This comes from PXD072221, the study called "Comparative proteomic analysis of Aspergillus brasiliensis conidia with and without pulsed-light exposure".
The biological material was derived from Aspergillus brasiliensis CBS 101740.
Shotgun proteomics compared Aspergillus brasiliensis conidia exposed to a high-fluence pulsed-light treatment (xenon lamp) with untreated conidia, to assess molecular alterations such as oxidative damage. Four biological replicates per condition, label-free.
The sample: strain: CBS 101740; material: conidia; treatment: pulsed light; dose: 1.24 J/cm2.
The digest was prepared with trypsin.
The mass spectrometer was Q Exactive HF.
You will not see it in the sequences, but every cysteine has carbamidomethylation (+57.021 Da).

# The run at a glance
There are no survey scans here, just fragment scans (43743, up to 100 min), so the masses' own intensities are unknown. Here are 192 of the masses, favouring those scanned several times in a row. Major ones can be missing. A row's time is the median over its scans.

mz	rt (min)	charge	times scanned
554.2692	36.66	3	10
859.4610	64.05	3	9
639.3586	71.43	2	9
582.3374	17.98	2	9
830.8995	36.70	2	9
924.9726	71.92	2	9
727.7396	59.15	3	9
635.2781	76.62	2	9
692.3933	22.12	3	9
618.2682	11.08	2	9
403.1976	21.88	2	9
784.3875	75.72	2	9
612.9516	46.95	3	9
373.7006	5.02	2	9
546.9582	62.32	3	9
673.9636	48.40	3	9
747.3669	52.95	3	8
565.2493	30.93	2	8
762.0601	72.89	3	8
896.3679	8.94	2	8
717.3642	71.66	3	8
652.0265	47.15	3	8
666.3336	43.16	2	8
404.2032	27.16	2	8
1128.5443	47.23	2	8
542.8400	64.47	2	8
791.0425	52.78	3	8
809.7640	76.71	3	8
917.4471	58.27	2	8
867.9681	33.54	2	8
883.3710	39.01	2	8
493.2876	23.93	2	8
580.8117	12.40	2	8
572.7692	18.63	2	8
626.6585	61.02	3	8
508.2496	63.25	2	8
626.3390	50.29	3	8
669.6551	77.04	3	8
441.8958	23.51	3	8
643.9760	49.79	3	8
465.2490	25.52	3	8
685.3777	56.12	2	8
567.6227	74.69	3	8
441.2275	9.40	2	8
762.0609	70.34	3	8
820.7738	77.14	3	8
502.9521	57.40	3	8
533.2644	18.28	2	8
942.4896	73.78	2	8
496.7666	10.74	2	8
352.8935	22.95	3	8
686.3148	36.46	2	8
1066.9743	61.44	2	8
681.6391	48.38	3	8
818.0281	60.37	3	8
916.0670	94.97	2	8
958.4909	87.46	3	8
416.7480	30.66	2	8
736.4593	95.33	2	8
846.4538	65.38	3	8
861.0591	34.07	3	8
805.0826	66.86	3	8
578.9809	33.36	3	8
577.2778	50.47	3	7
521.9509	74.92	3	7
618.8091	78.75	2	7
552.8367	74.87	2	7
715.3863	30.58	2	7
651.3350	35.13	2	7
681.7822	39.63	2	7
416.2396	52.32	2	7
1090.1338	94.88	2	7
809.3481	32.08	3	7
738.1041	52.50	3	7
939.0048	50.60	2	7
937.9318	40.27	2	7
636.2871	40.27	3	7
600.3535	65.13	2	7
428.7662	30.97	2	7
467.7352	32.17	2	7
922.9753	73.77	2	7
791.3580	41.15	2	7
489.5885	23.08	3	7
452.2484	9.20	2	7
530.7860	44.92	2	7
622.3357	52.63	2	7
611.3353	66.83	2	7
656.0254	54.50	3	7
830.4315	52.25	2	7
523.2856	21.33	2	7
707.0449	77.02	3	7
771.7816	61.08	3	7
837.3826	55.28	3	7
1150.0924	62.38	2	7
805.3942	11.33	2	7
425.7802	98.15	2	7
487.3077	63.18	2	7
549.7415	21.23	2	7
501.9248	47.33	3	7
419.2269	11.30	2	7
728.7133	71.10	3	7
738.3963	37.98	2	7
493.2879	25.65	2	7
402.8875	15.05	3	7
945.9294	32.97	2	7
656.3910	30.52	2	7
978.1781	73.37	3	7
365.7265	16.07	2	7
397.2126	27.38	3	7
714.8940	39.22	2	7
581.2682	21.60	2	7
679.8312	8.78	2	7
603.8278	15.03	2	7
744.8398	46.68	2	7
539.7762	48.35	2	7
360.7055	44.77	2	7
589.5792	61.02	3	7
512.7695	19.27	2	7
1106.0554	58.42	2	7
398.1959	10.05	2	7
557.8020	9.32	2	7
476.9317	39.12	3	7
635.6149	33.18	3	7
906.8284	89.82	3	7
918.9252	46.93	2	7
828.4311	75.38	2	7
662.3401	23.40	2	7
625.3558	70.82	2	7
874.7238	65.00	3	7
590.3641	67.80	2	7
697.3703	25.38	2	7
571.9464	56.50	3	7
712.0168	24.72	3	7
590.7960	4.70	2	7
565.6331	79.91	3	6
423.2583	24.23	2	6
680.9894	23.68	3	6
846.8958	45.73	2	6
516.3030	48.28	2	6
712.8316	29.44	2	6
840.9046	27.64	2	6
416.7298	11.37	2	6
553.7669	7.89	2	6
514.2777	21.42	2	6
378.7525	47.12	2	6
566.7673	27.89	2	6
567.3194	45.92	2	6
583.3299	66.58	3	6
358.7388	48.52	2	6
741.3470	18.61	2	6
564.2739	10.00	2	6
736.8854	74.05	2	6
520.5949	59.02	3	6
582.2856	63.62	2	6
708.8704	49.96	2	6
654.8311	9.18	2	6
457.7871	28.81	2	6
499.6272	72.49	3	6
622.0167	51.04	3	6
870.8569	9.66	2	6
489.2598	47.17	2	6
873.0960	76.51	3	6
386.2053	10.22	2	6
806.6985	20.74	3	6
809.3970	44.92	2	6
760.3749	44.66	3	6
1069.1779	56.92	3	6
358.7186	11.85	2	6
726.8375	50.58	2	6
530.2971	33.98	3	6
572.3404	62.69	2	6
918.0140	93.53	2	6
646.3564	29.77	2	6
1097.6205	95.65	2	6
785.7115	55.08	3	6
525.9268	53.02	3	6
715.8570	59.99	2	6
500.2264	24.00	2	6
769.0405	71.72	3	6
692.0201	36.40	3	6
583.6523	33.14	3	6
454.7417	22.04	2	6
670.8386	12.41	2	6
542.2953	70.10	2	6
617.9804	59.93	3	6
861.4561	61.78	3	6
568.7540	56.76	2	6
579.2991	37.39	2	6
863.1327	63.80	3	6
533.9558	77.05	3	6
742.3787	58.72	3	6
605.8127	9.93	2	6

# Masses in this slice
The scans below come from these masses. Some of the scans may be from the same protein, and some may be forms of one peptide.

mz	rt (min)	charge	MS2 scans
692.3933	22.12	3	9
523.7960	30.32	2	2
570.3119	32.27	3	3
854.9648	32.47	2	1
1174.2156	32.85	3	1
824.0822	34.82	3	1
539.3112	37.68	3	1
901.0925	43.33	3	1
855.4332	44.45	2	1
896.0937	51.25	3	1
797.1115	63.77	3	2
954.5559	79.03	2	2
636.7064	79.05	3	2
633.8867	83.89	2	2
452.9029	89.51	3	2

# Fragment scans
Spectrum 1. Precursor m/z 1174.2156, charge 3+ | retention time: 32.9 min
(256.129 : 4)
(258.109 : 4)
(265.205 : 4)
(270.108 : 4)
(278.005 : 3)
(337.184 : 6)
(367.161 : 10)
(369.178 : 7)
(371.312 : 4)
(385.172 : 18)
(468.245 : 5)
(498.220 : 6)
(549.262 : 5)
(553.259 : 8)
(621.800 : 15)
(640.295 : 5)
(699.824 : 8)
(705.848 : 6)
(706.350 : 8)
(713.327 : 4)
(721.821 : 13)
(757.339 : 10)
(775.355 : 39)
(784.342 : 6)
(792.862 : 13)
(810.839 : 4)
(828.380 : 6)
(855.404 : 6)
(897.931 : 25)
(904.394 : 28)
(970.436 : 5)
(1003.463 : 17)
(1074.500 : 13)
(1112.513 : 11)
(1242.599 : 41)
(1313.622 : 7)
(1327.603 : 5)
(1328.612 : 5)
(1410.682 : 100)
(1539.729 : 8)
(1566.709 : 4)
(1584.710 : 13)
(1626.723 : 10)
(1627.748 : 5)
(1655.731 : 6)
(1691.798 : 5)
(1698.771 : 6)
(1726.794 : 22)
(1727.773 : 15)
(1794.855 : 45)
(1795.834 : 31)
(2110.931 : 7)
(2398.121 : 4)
Peak assignments:
y5+ 549.26
y7+ 775.36
y8+ 904.39
y9+ 1003.46
y10+ 1074.50
y12+ 1242.60
y12++ 621.80
y13+ 1313.62
y14+ 1410.68
y14++ 705.85
y15+ 1539.73
y18+ 1794.86
y18++ 897.93
b7+ 640.30
b9+ 855.40
b11+ 1112.51
b13+ 1327.60
b14++ 699.82
b16+ 1584.71
b16++ 792.86
b17+ 1655.73
b17++ 828.38
b18+ 1726.79
b22+ 2110.93
y7-H2O+ 757.34
b16-H2O+ 1566.71
b16-NH3++ 784.34
a17+ 1627.75
int. PAS 256.13
int. QE 258.11
int. PAPA 337.18
int. PAAE 369.18
int. PASE 385.17
int. PAAVE 468.25
int. PAAEE 498.22
int. PASEPA 553.26
y14++ 13C 706.35
b13+ 13C 1328.61
Peptide call: AAPAAEESKQESQAADAAPASEPAPAAVEPETSGER, high
Source protein: Acetyltransferase component of pyruvate dehydrogenase complex (ASPBRDRAFT_42030, A0A1L9UKU3)

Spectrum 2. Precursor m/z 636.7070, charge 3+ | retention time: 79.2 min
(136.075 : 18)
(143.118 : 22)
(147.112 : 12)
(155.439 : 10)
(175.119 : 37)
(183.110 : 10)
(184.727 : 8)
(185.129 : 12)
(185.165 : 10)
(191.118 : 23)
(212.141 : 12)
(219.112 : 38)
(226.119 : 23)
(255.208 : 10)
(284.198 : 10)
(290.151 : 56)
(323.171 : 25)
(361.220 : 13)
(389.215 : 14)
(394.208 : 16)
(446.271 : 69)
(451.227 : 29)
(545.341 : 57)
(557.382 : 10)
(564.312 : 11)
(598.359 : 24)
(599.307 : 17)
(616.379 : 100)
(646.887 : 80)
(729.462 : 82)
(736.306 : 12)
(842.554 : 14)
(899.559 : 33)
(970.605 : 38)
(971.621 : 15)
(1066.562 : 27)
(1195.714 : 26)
Peak assignments:
y1+ 175.12
y4+ 446.27
y5+ 545.34
y6+ 616.38
y7+ 729.46
y8+ 842.55
y9+ 899.56
y10+ 970.61
y12+ 1195.71
y12++ 598.36
y13++ 646.89
b2+ 219.11
b3+ 290.15
b4+ 389.22
b11+ 1066.56
a2+ 191.12
int. LA 185.13
int. PQ 226.12
int. AVI 284.20
int. PPQ 323.17
int. PPQA 394.21
int. PPQAG 451.23
int. PPQAGI 564.31
Peptide call: FAAVINPPQAGILAVGTIR, very high
Source protein: Acetyltransferase component of pyruvate dehydrogenase complex (ASPBRDRAFT_42030, A0A1L9UKU3)

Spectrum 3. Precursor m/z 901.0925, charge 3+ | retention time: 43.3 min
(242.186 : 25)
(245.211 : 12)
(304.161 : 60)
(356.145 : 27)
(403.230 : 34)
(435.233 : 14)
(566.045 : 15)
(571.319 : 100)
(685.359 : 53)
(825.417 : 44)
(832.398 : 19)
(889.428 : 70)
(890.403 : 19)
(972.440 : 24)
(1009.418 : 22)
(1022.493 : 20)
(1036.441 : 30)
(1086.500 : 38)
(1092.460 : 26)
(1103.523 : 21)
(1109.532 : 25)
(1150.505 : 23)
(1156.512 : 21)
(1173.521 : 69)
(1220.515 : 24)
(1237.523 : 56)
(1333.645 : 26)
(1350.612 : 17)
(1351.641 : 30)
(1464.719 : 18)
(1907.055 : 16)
Peak assignments:
y2+ 304.16
y3+ 403.23
y5+ 571.32
y6+ 685.36
y7+ 832.40
y8+ 889.43
y9+ 1036.44
y10+ 1150.51
y11+ 1237.52
y12+ 1350.61
b2+ 242.19
b10+ 1103.52
b12+ 1351.64
b13+ 1464.72
y8-CH4SO+ 825.42
y11-NH3+ 1220.52
y21-NH3++ 1173.52
b10-NH3+ 1086.50
b12-H2O+ 1333.65
int. PEE 356.15
Peptide call: LKPEEYQGGTFTISNM[+15.9949]GM[+15.9949]NPAVER, very high
Source protein: Acetyltransferase component of pyruvate dehydrogenase complex (ASPBRDRAFT_42030, A0A1L9UKU3)

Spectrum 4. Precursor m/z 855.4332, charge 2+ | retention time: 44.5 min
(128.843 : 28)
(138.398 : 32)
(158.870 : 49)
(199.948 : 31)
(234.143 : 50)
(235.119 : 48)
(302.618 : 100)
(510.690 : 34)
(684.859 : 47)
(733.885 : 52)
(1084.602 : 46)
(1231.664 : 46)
Peak assignments:
y2+ 234.14
y10+ 1084.60
y11+ 1231.66
y12++ 684.86
Peptide call: ENPHFYVSTTLSVSK via the M+1 peak, high
Source protein: Acetyltransferase component of pyruvate dehydrogenase complex (ASPBRDRAFT_42030, A0A1L9UKU3)

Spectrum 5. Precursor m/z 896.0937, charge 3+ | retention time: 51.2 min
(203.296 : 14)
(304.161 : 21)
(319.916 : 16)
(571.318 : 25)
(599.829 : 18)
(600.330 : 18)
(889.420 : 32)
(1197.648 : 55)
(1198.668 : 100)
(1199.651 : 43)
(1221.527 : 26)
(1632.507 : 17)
Peak assignments:
y2+ 304.16
y5+ 571.32
y8+ 889.42
y11+ 1221.53
Peptide call: LKPEEYQGGTFTISNMGM[+15.9949]NPAVER via the M+1 peak, low
Source protein: Acetyltransferase component of pyruvate dehydrogenase complex (ASPBRDRAFT_42030, A0A1L9UKU3), if the peptide is right

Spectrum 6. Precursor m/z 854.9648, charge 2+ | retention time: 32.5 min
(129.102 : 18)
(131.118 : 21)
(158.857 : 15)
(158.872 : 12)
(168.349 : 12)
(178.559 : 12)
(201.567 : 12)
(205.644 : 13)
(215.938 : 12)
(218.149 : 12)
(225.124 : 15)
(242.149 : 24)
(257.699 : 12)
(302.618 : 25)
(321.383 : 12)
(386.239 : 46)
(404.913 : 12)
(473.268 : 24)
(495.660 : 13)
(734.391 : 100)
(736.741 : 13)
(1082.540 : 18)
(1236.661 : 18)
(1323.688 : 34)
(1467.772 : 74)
Peak assignments:
y2+ 218.15
y4+ 386.24
y5+ 473.27
y14+ 1467.77
y14++ 734.39
b2+ 242.15
b11+ 1236.66
b12+ 1323.69
y1-H2O+ 129.10
b2-NH3+ 225.12
Peptide call: LQPSLDREPSISPAAK, high
Source protein: Acetyltransferase component of pyruvate dehydrogenase complex (ASPBRDRAFT_42030, A0A1L9UKU3)

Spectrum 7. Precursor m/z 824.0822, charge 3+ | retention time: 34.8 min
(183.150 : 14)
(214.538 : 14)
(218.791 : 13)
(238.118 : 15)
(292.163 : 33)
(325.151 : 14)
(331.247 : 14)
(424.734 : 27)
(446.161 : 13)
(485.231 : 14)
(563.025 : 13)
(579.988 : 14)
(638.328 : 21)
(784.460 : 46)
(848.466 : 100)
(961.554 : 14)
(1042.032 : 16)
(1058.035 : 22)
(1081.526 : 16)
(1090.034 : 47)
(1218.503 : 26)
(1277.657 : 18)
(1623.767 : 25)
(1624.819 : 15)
Peak assignments:
y5+ 638.33
y7+ 848.47
y7++ 424.73
y8+ 961.55
y21++ 1090.03
b2+ 292.16
y21-CH4SO++ 1058.04
y21-NH3++ 1081.53
int. PSASAA 485.23
Peptide call: YKPSASAAAGPTYEDIPLTSM[+15.9949]RK, low
Source protein: Acetyltransferase component of pyruvate dehydrogenase complex (ASPBRDRAFT_42030, A0A1L9UKU3), if the peptide is right

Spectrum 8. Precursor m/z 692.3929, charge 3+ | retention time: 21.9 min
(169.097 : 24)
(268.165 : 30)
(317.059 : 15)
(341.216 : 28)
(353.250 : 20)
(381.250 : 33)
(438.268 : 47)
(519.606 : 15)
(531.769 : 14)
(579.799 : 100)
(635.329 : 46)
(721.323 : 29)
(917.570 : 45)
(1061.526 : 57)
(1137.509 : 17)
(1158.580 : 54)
Peak assignments: no assignments
Peptide call: no reliable match

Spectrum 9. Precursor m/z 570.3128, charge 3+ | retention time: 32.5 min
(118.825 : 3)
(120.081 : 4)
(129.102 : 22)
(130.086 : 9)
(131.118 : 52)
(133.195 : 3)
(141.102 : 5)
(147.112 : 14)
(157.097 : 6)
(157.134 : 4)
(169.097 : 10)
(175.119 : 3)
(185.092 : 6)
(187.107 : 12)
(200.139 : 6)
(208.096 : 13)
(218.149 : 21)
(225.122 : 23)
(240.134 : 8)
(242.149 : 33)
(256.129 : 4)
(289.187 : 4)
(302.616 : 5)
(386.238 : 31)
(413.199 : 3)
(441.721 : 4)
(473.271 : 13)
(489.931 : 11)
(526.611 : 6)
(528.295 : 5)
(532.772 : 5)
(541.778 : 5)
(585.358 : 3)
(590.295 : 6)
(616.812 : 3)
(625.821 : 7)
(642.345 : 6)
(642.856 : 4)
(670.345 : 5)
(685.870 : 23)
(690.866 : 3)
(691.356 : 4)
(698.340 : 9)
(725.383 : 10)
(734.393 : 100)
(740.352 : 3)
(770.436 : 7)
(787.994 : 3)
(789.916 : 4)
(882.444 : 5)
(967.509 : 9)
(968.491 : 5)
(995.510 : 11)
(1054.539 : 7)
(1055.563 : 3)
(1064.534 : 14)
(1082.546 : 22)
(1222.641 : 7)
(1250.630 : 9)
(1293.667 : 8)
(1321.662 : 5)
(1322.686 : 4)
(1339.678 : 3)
Same neutral mass as scan 6, in a different charge state and at about the same time. The peaks in common include scan 6's b2+, y2+, y4+, y5+ and y14++.
Peak assignments:
y1+ 147.11
y2+ 218.15
y3+ 289.19
y4+ 386.24
y5+ 473.27
y8+ 770.44
y10++ 528.30
y12++ 642.35
y13++ 685.87
y14++ 734.39
y14+++ 489.93
b2+ 242.15
y1-H2O+ 129.10
y1-NH3+ 130.09
y2-H2O+ 200.14
y9-NH3+ 882.44
y14-H2O++ 725.38
y15-NH3++ 789.92
b2-NH3+ 225.12
int. PA-CO 141.10
int. PS-CO 157.10
int. PA 169.10
int. PS 185.09
int. PAA 240.13
int. SPA 256.13
int. PSLD 413.20
int. PSLDRE 698.34
Peptide call: LQPSLDREPSISPAAK, very high
Source protein: Acetyltransferase component of pyruvate dehydrogenase complex (ASPBRDRAFT_42030, A0A1L9UKU3)

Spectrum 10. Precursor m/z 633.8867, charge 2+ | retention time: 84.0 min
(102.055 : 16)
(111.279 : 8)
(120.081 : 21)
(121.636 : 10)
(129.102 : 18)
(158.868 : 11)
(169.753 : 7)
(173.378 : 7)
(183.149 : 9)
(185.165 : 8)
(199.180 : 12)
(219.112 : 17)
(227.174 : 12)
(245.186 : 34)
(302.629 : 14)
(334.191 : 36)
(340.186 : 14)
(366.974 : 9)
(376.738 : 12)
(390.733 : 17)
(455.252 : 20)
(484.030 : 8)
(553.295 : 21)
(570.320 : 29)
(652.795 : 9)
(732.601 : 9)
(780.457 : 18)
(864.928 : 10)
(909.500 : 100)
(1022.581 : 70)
Peak assignments:
y2+ 245.19
b5+ 570.32
b6++ 334.19
b7+ 780.46
b7++ 390.73
b8+ 909.50
b8++ 455.25
b9+ 1022.58
y2-H2O+ 227.17
b5-NH3+ 553.30
int. PLE 340.19
imm. E 102.06
Peptide call: KVVENPLELLL, very high
Source protein: Acetyltransferase component of pyruvate dehydrogenase complex (ASPBRDRAFT_42030, A0A1L9UKU3)

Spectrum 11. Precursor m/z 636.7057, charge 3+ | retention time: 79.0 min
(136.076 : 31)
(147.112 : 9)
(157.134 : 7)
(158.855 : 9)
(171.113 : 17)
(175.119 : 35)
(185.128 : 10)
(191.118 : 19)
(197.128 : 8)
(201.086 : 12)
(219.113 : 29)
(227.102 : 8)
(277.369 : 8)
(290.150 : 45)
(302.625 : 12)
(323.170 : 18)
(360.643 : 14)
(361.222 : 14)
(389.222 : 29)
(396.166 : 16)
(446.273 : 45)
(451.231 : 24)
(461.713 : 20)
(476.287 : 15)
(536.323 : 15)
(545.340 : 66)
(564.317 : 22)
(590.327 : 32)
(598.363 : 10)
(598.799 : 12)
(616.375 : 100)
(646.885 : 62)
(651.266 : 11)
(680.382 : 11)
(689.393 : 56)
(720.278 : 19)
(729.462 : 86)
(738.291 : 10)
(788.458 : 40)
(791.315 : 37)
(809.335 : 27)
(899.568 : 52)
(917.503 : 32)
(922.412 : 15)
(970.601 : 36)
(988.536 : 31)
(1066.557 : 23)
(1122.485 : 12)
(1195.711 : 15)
The same precursor as scan 2 and at about the same time. The peaks in common include scan 2's y5+, y6+, y7+, y9+, y10+, y12+, y12++ and y13++.
Peak assignments:
y1+ 175.12
y4+ 446.27
y5+ 545.34
y6+ 616.38
y7+ 729.46
y9+ 899.57
y10+ 970.60
y12+ 1195.71
y12++ 598.36
y13++ 646.89
b2+ 219.11
b3+ 290.15
b4+ 389.22
b11+ 1066.56
a2+ 191.12
a4+ 361.22
int. LA-CO 157.13
int. AV 171.11
int. LA 185.13
int. PPQ 323.17
int. PPQAG 451.23
int. PPQAGI 564.32
Peptide call: FAAVINPPQAGILAVGTIR, very high
Source protein: Acetyltransferase component of pyruvate dehydrogenase complex (ASPBRDRAFT_42030, A0A1L9UKU3)

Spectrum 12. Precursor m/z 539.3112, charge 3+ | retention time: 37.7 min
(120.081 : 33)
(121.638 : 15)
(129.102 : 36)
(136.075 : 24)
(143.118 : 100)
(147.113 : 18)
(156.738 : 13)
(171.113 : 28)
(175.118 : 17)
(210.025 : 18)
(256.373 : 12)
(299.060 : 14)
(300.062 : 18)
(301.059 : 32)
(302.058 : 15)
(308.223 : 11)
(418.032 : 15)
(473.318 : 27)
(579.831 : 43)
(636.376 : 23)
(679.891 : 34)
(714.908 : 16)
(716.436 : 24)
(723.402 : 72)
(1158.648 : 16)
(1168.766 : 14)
Peak assignments:
y1+ 175.12
y4+ 473.32
y6+ 716.44
y10+ 1158.65
y10++ 579.83
y11++ 636.38
y12++ 679.89
y13++ 723.40
b2+ 171.11
a2+ 143.12
Peptide call: GLSSISNQIKDLGKR, very high
Source protein: Acetyltransferase component of pyruvate dehydrogenase complex (ASPBRDRAFT_42030, A0A1L9UKU3)

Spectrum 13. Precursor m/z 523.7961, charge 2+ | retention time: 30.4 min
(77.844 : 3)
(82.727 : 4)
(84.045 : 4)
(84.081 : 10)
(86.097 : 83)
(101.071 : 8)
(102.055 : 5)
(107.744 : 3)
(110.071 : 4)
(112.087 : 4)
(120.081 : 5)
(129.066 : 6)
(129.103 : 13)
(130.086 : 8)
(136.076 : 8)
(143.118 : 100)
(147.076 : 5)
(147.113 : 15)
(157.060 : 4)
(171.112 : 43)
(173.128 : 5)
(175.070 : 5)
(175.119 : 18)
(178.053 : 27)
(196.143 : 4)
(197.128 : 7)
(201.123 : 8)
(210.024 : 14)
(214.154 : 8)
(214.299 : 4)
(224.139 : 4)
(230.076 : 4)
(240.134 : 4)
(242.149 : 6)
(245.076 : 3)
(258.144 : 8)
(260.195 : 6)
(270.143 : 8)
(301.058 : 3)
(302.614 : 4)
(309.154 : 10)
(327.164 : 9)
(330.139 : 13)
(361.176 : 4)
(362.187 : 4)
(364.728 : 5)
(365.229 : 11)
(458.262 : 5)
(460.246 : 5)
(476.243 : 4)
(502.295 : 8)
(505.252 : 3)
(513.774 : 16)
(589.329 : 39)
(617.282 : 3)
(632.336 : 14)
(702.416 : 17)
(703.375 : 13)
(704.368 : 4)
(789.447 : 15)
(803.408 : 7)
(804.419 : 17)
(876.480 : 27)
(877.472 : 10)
Peak assignments:
y1+ 147.11
y2+ 260.20
y4+ 502.30
y5+ 589.33
y6+ 702.42
y7+ 789.45
y8+ 876.48
b2+ 171.11
b3+ 258.14
b5+ 458.26
y1-H2O+ 129.10
y1-NH3+ 130.09
b3-H2O+ 240.13
b4-H2O+ 327.16
a2+ 143.12
int. SS-CO 147.08
int. SS-H2O 157.06
int. LS-CO 173.13
int. SS 175.07
int. LS 201.12
int. QI-CO 214.15
int. QI 242.15
int. SNQ 330.14
imm. Q-NH3 84.05
imm. K-NH3 84.08
imm. L/I 86.10
imm. Q 101.07
Peptide call: GLSSISNQIK, very high
Source protein: Acetyltransferase component of pyruvate dehydrogenase complex (ASPBRDRAFT_42030, A0A1L9UKU3)

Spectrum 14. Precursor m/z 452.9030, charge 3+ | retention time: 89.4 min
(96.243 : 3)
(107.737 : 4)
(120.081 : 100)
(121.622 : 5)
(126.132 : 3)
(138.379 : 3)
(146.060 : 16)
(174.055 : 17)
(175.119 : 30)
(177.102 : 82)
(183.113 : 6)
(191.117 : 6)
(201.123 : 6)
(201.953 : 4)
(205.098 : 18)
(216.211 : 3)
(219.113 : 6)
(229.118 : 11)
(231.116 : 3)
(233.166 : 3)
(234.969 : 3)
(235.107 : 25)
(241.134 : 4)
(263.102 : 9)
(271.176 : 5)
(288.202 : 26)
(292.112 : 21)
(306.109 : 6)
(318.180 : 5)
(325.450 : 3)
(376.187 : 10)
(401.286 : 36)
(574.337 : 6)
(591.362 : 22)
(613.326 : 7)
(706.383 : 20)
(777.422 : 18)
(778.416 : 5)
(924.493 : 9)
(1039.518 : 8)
Peak assignments: no assignments
Peptide call: unidentified

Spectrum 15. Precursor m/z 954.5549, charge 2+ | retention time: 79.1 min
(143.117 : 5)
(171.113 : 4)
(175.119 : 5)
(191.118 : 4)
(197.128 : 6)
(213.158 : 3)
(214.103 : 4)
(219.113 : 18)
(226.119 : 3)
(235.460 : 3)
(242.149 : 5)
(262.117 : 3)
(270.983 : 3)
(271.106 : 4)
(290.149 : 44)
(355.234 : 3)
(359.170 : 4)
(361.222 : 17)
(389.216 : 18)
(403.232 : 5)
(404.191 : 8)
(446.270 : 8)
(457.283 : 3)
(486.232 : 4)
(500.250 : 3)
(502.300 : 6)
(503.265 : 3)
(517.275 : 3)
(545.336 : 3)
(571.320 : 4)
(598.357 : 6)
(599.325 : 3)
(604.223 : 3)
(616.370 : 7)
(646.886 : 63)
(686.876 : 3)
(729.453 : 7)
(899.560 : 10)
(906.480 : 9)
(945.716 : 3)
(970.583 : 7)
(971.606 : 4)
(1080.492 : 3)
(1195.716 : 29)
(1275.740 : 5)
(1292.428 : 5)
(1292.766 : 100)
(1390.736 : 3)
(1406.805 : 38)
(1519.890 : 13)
The same neutral mass as scan 11, in a different charge state and at about the same time. Shared peaks include that scan's y4+, y5+, y6+, y7+, y9+, y12+, y12++ and y13++.
Peak assignments:
y1+ 175.12
y4+ 446.27
y5+ 545.34
y6+ 616.37
y7+ 729.45
y9+ 899.56
y12+ 1195.72
y12++ 598.36
y13+ 1292.77
y13++ 646.89
y14+ 1406.81
b2+ 219.11
b3+ 290.15
b4+ 389.22
b5+ 502.30
y13-NH3+ 1275.74
b6-NH3+ 599.33
a2+ 191.12
a4+ 361.22
int. AV-CO 143.12
int. AV 171.11
int. VI 213.16
int. PQ 226.12
int. AAV 242.15
int. AAVI 355.23
Peptide call: FAAVINPPQAGILAVGTIR, very high
Source protein: Acetyltransferase component of pyruvate dehydrogenase complex (ASPBRDRAFT_42030, A0A1L9UKU3)

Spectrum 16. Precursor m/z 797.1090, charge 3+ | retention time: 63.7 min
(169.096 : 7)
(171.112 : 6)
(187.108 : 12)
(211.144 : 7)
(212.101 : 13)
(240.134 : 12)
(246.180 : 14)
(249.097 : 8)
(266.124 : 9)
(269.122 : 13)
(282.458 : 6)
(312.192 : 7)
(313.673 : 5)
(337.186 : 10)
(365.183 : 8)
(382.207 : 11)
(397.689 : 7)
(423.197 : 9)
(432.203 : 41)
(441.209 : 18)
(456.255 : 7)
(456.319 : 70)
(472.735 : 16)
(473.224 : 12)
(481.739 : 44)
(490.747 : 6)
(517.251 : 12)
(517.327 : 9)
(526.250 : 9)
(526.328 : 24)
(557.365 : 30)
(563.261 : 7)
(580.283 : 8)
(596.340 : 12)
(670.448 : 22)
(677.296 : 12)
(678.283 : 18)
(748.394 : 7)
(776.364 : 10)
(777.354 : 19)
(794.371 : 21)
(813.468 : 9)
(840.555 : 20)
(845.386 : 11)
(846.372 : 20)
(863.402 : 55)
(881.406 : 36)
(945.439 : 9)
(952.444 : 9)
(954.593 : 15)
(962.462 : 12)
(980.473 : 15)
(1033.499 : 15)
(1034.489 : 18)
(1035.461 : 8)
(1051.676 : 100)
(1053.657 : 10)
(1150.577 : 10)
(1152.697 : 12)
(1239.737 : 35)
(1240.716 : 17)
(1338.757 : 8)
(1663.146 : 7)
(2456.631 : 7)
Peak assignments:
y2+ 246.18
y4+ 456.32
y5+ 557.37
y6+ 670.45
y8+ 840.56
y9+ 954.59
y10++ 526.33
y11+ 1152.70
y12+ 1239.74
b2+ 266.12
b5+ 580.28
b7+ 794.37
b7++ 397.69
b8+ 881.41
b8++ 441.21
b9+ 980.47
b9++ 490.75
b11+ 1150.58
y10-H2O++ 517.33
b2-NH3+ 249.10
b5-NH3+ 563.26
b6-H2O+ 677.30
b6-NH3+ 678.28
b7-H2O+ 776.36
b7-NH3+ 777.35
b8-H2O+ 863.40
b8-H2O++ 432.20
b9-H2O+ 962.46
b9-H2O++ 481.74
b10-H2O+ 1033.50
b10-NH3+ 1034.49
b10-H2O++ 517.25
int. VS-H2O 169.10
int. VA 171.11
int. VS 187.11
int. PI 211.14
int. PN 212.10
int. PNG 269.12
int. ITP 312.19
int. PNGL 382.21
int. PNGLIT 596.34
Peptide call: QHNTVDVSVAVSTPNGLITPIVK, very high
Source protein: Acetyltransferase component of pyruvate dehydrogenase complex (ASPBRDRAFT_42030, A0A1L9UKU3)

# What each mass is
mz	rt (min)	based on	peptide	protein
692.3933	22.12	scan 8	unknown	-
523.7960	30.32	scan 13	GLSSISNQIK	Acetyltransferase component of pyruvate dehydrogenase complex (A0A1L9UKU3)
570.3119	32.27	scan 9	LQPSLDREPSISPAAK	Acetyltransferase component of pyruvate dehydrogenase complex (A0A1L9UKU3)
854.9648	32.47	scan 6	LQPSLDREPSISPAAK	Acetyltransferase component of pyruvate dehydrogenase complex (A0A1L9UKU3)
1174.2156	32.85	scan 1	AAPAAEESKQESQAADAAPASEPAPAAVEPETSGER	Acetyltransferase component of pyruvate dehydrogenase complex (A0A1L9UKU3)
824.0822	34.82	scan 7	YKPSASAAAGPTYEDIPLTSM[+15.9949]RK (uncertain)	Acetyltransferase component of pyruvate dehydrogenase complex (A0A1L9UKU3), if the peptide is right
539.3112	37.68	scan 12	GLSSISNQIKDLGKR	Acetyltransferase component of pyruvate dehydrogenase complex (A0A1L9UKU3)
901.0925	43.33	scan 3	LKPEEYQGGTFTISNM[+15.9949]GM[+15.9949]NPAVER	Acetyltransferase component of pyruvate dehydrogenase complex (A0A1L9UKU3)
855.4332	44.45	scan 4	ENPHFYVSTTLSVSK via the M+1 peak	Acetyltransferase component of pyruvate dehydrogenase complex (A0A1L9UKU3)
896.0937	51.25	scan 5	LKPEEYQGGTFTISNMGM[+15.9949]NPAVER via the M+1 peak (uncertain)	Acetyltransferase component of pyruvate dehydrogenase complex (A0A1L9UKU3), if the peptide is right
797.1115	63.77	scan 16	QHNTVDVSVAVSTPNGLITPIVK	Acetyltransferase component of pyruvate dehydrogenase complex (A0A1L9UKU3)
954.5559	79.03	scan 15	FAAVINPPQAGILAVGTIR	Acetyltransferase component of pyruvate dehydrogenase complex (A0A1L9UKU3)
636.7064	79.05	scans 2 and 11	FAAVINPPQAGILAVGTIR	Acetyltransferase component of pyruvate dehydrogenase complex (A0A1L9UKU3)
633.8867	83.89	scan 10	KVVENPLELLL	Acetyltransferase component of pyruvate dehydrogenase complex (A0A1L9UKU3)
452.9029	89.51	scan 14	unknown	-

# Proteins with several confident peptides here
- Scans 1, 2, 3, 4, 6, 9, 10, 11, 12, 13, 15 and 16: 9 peptides of Acetyltransferase component of pyruvate dehydrogenase complex (ASPBRDRAFT_42030, A0A1L9UKU3). These scans cover residues 156-207, 271-285, 338-360, 366-380, 386-428 and 473-483 of its 483 residues. Scans 5 and 7 may belong here too.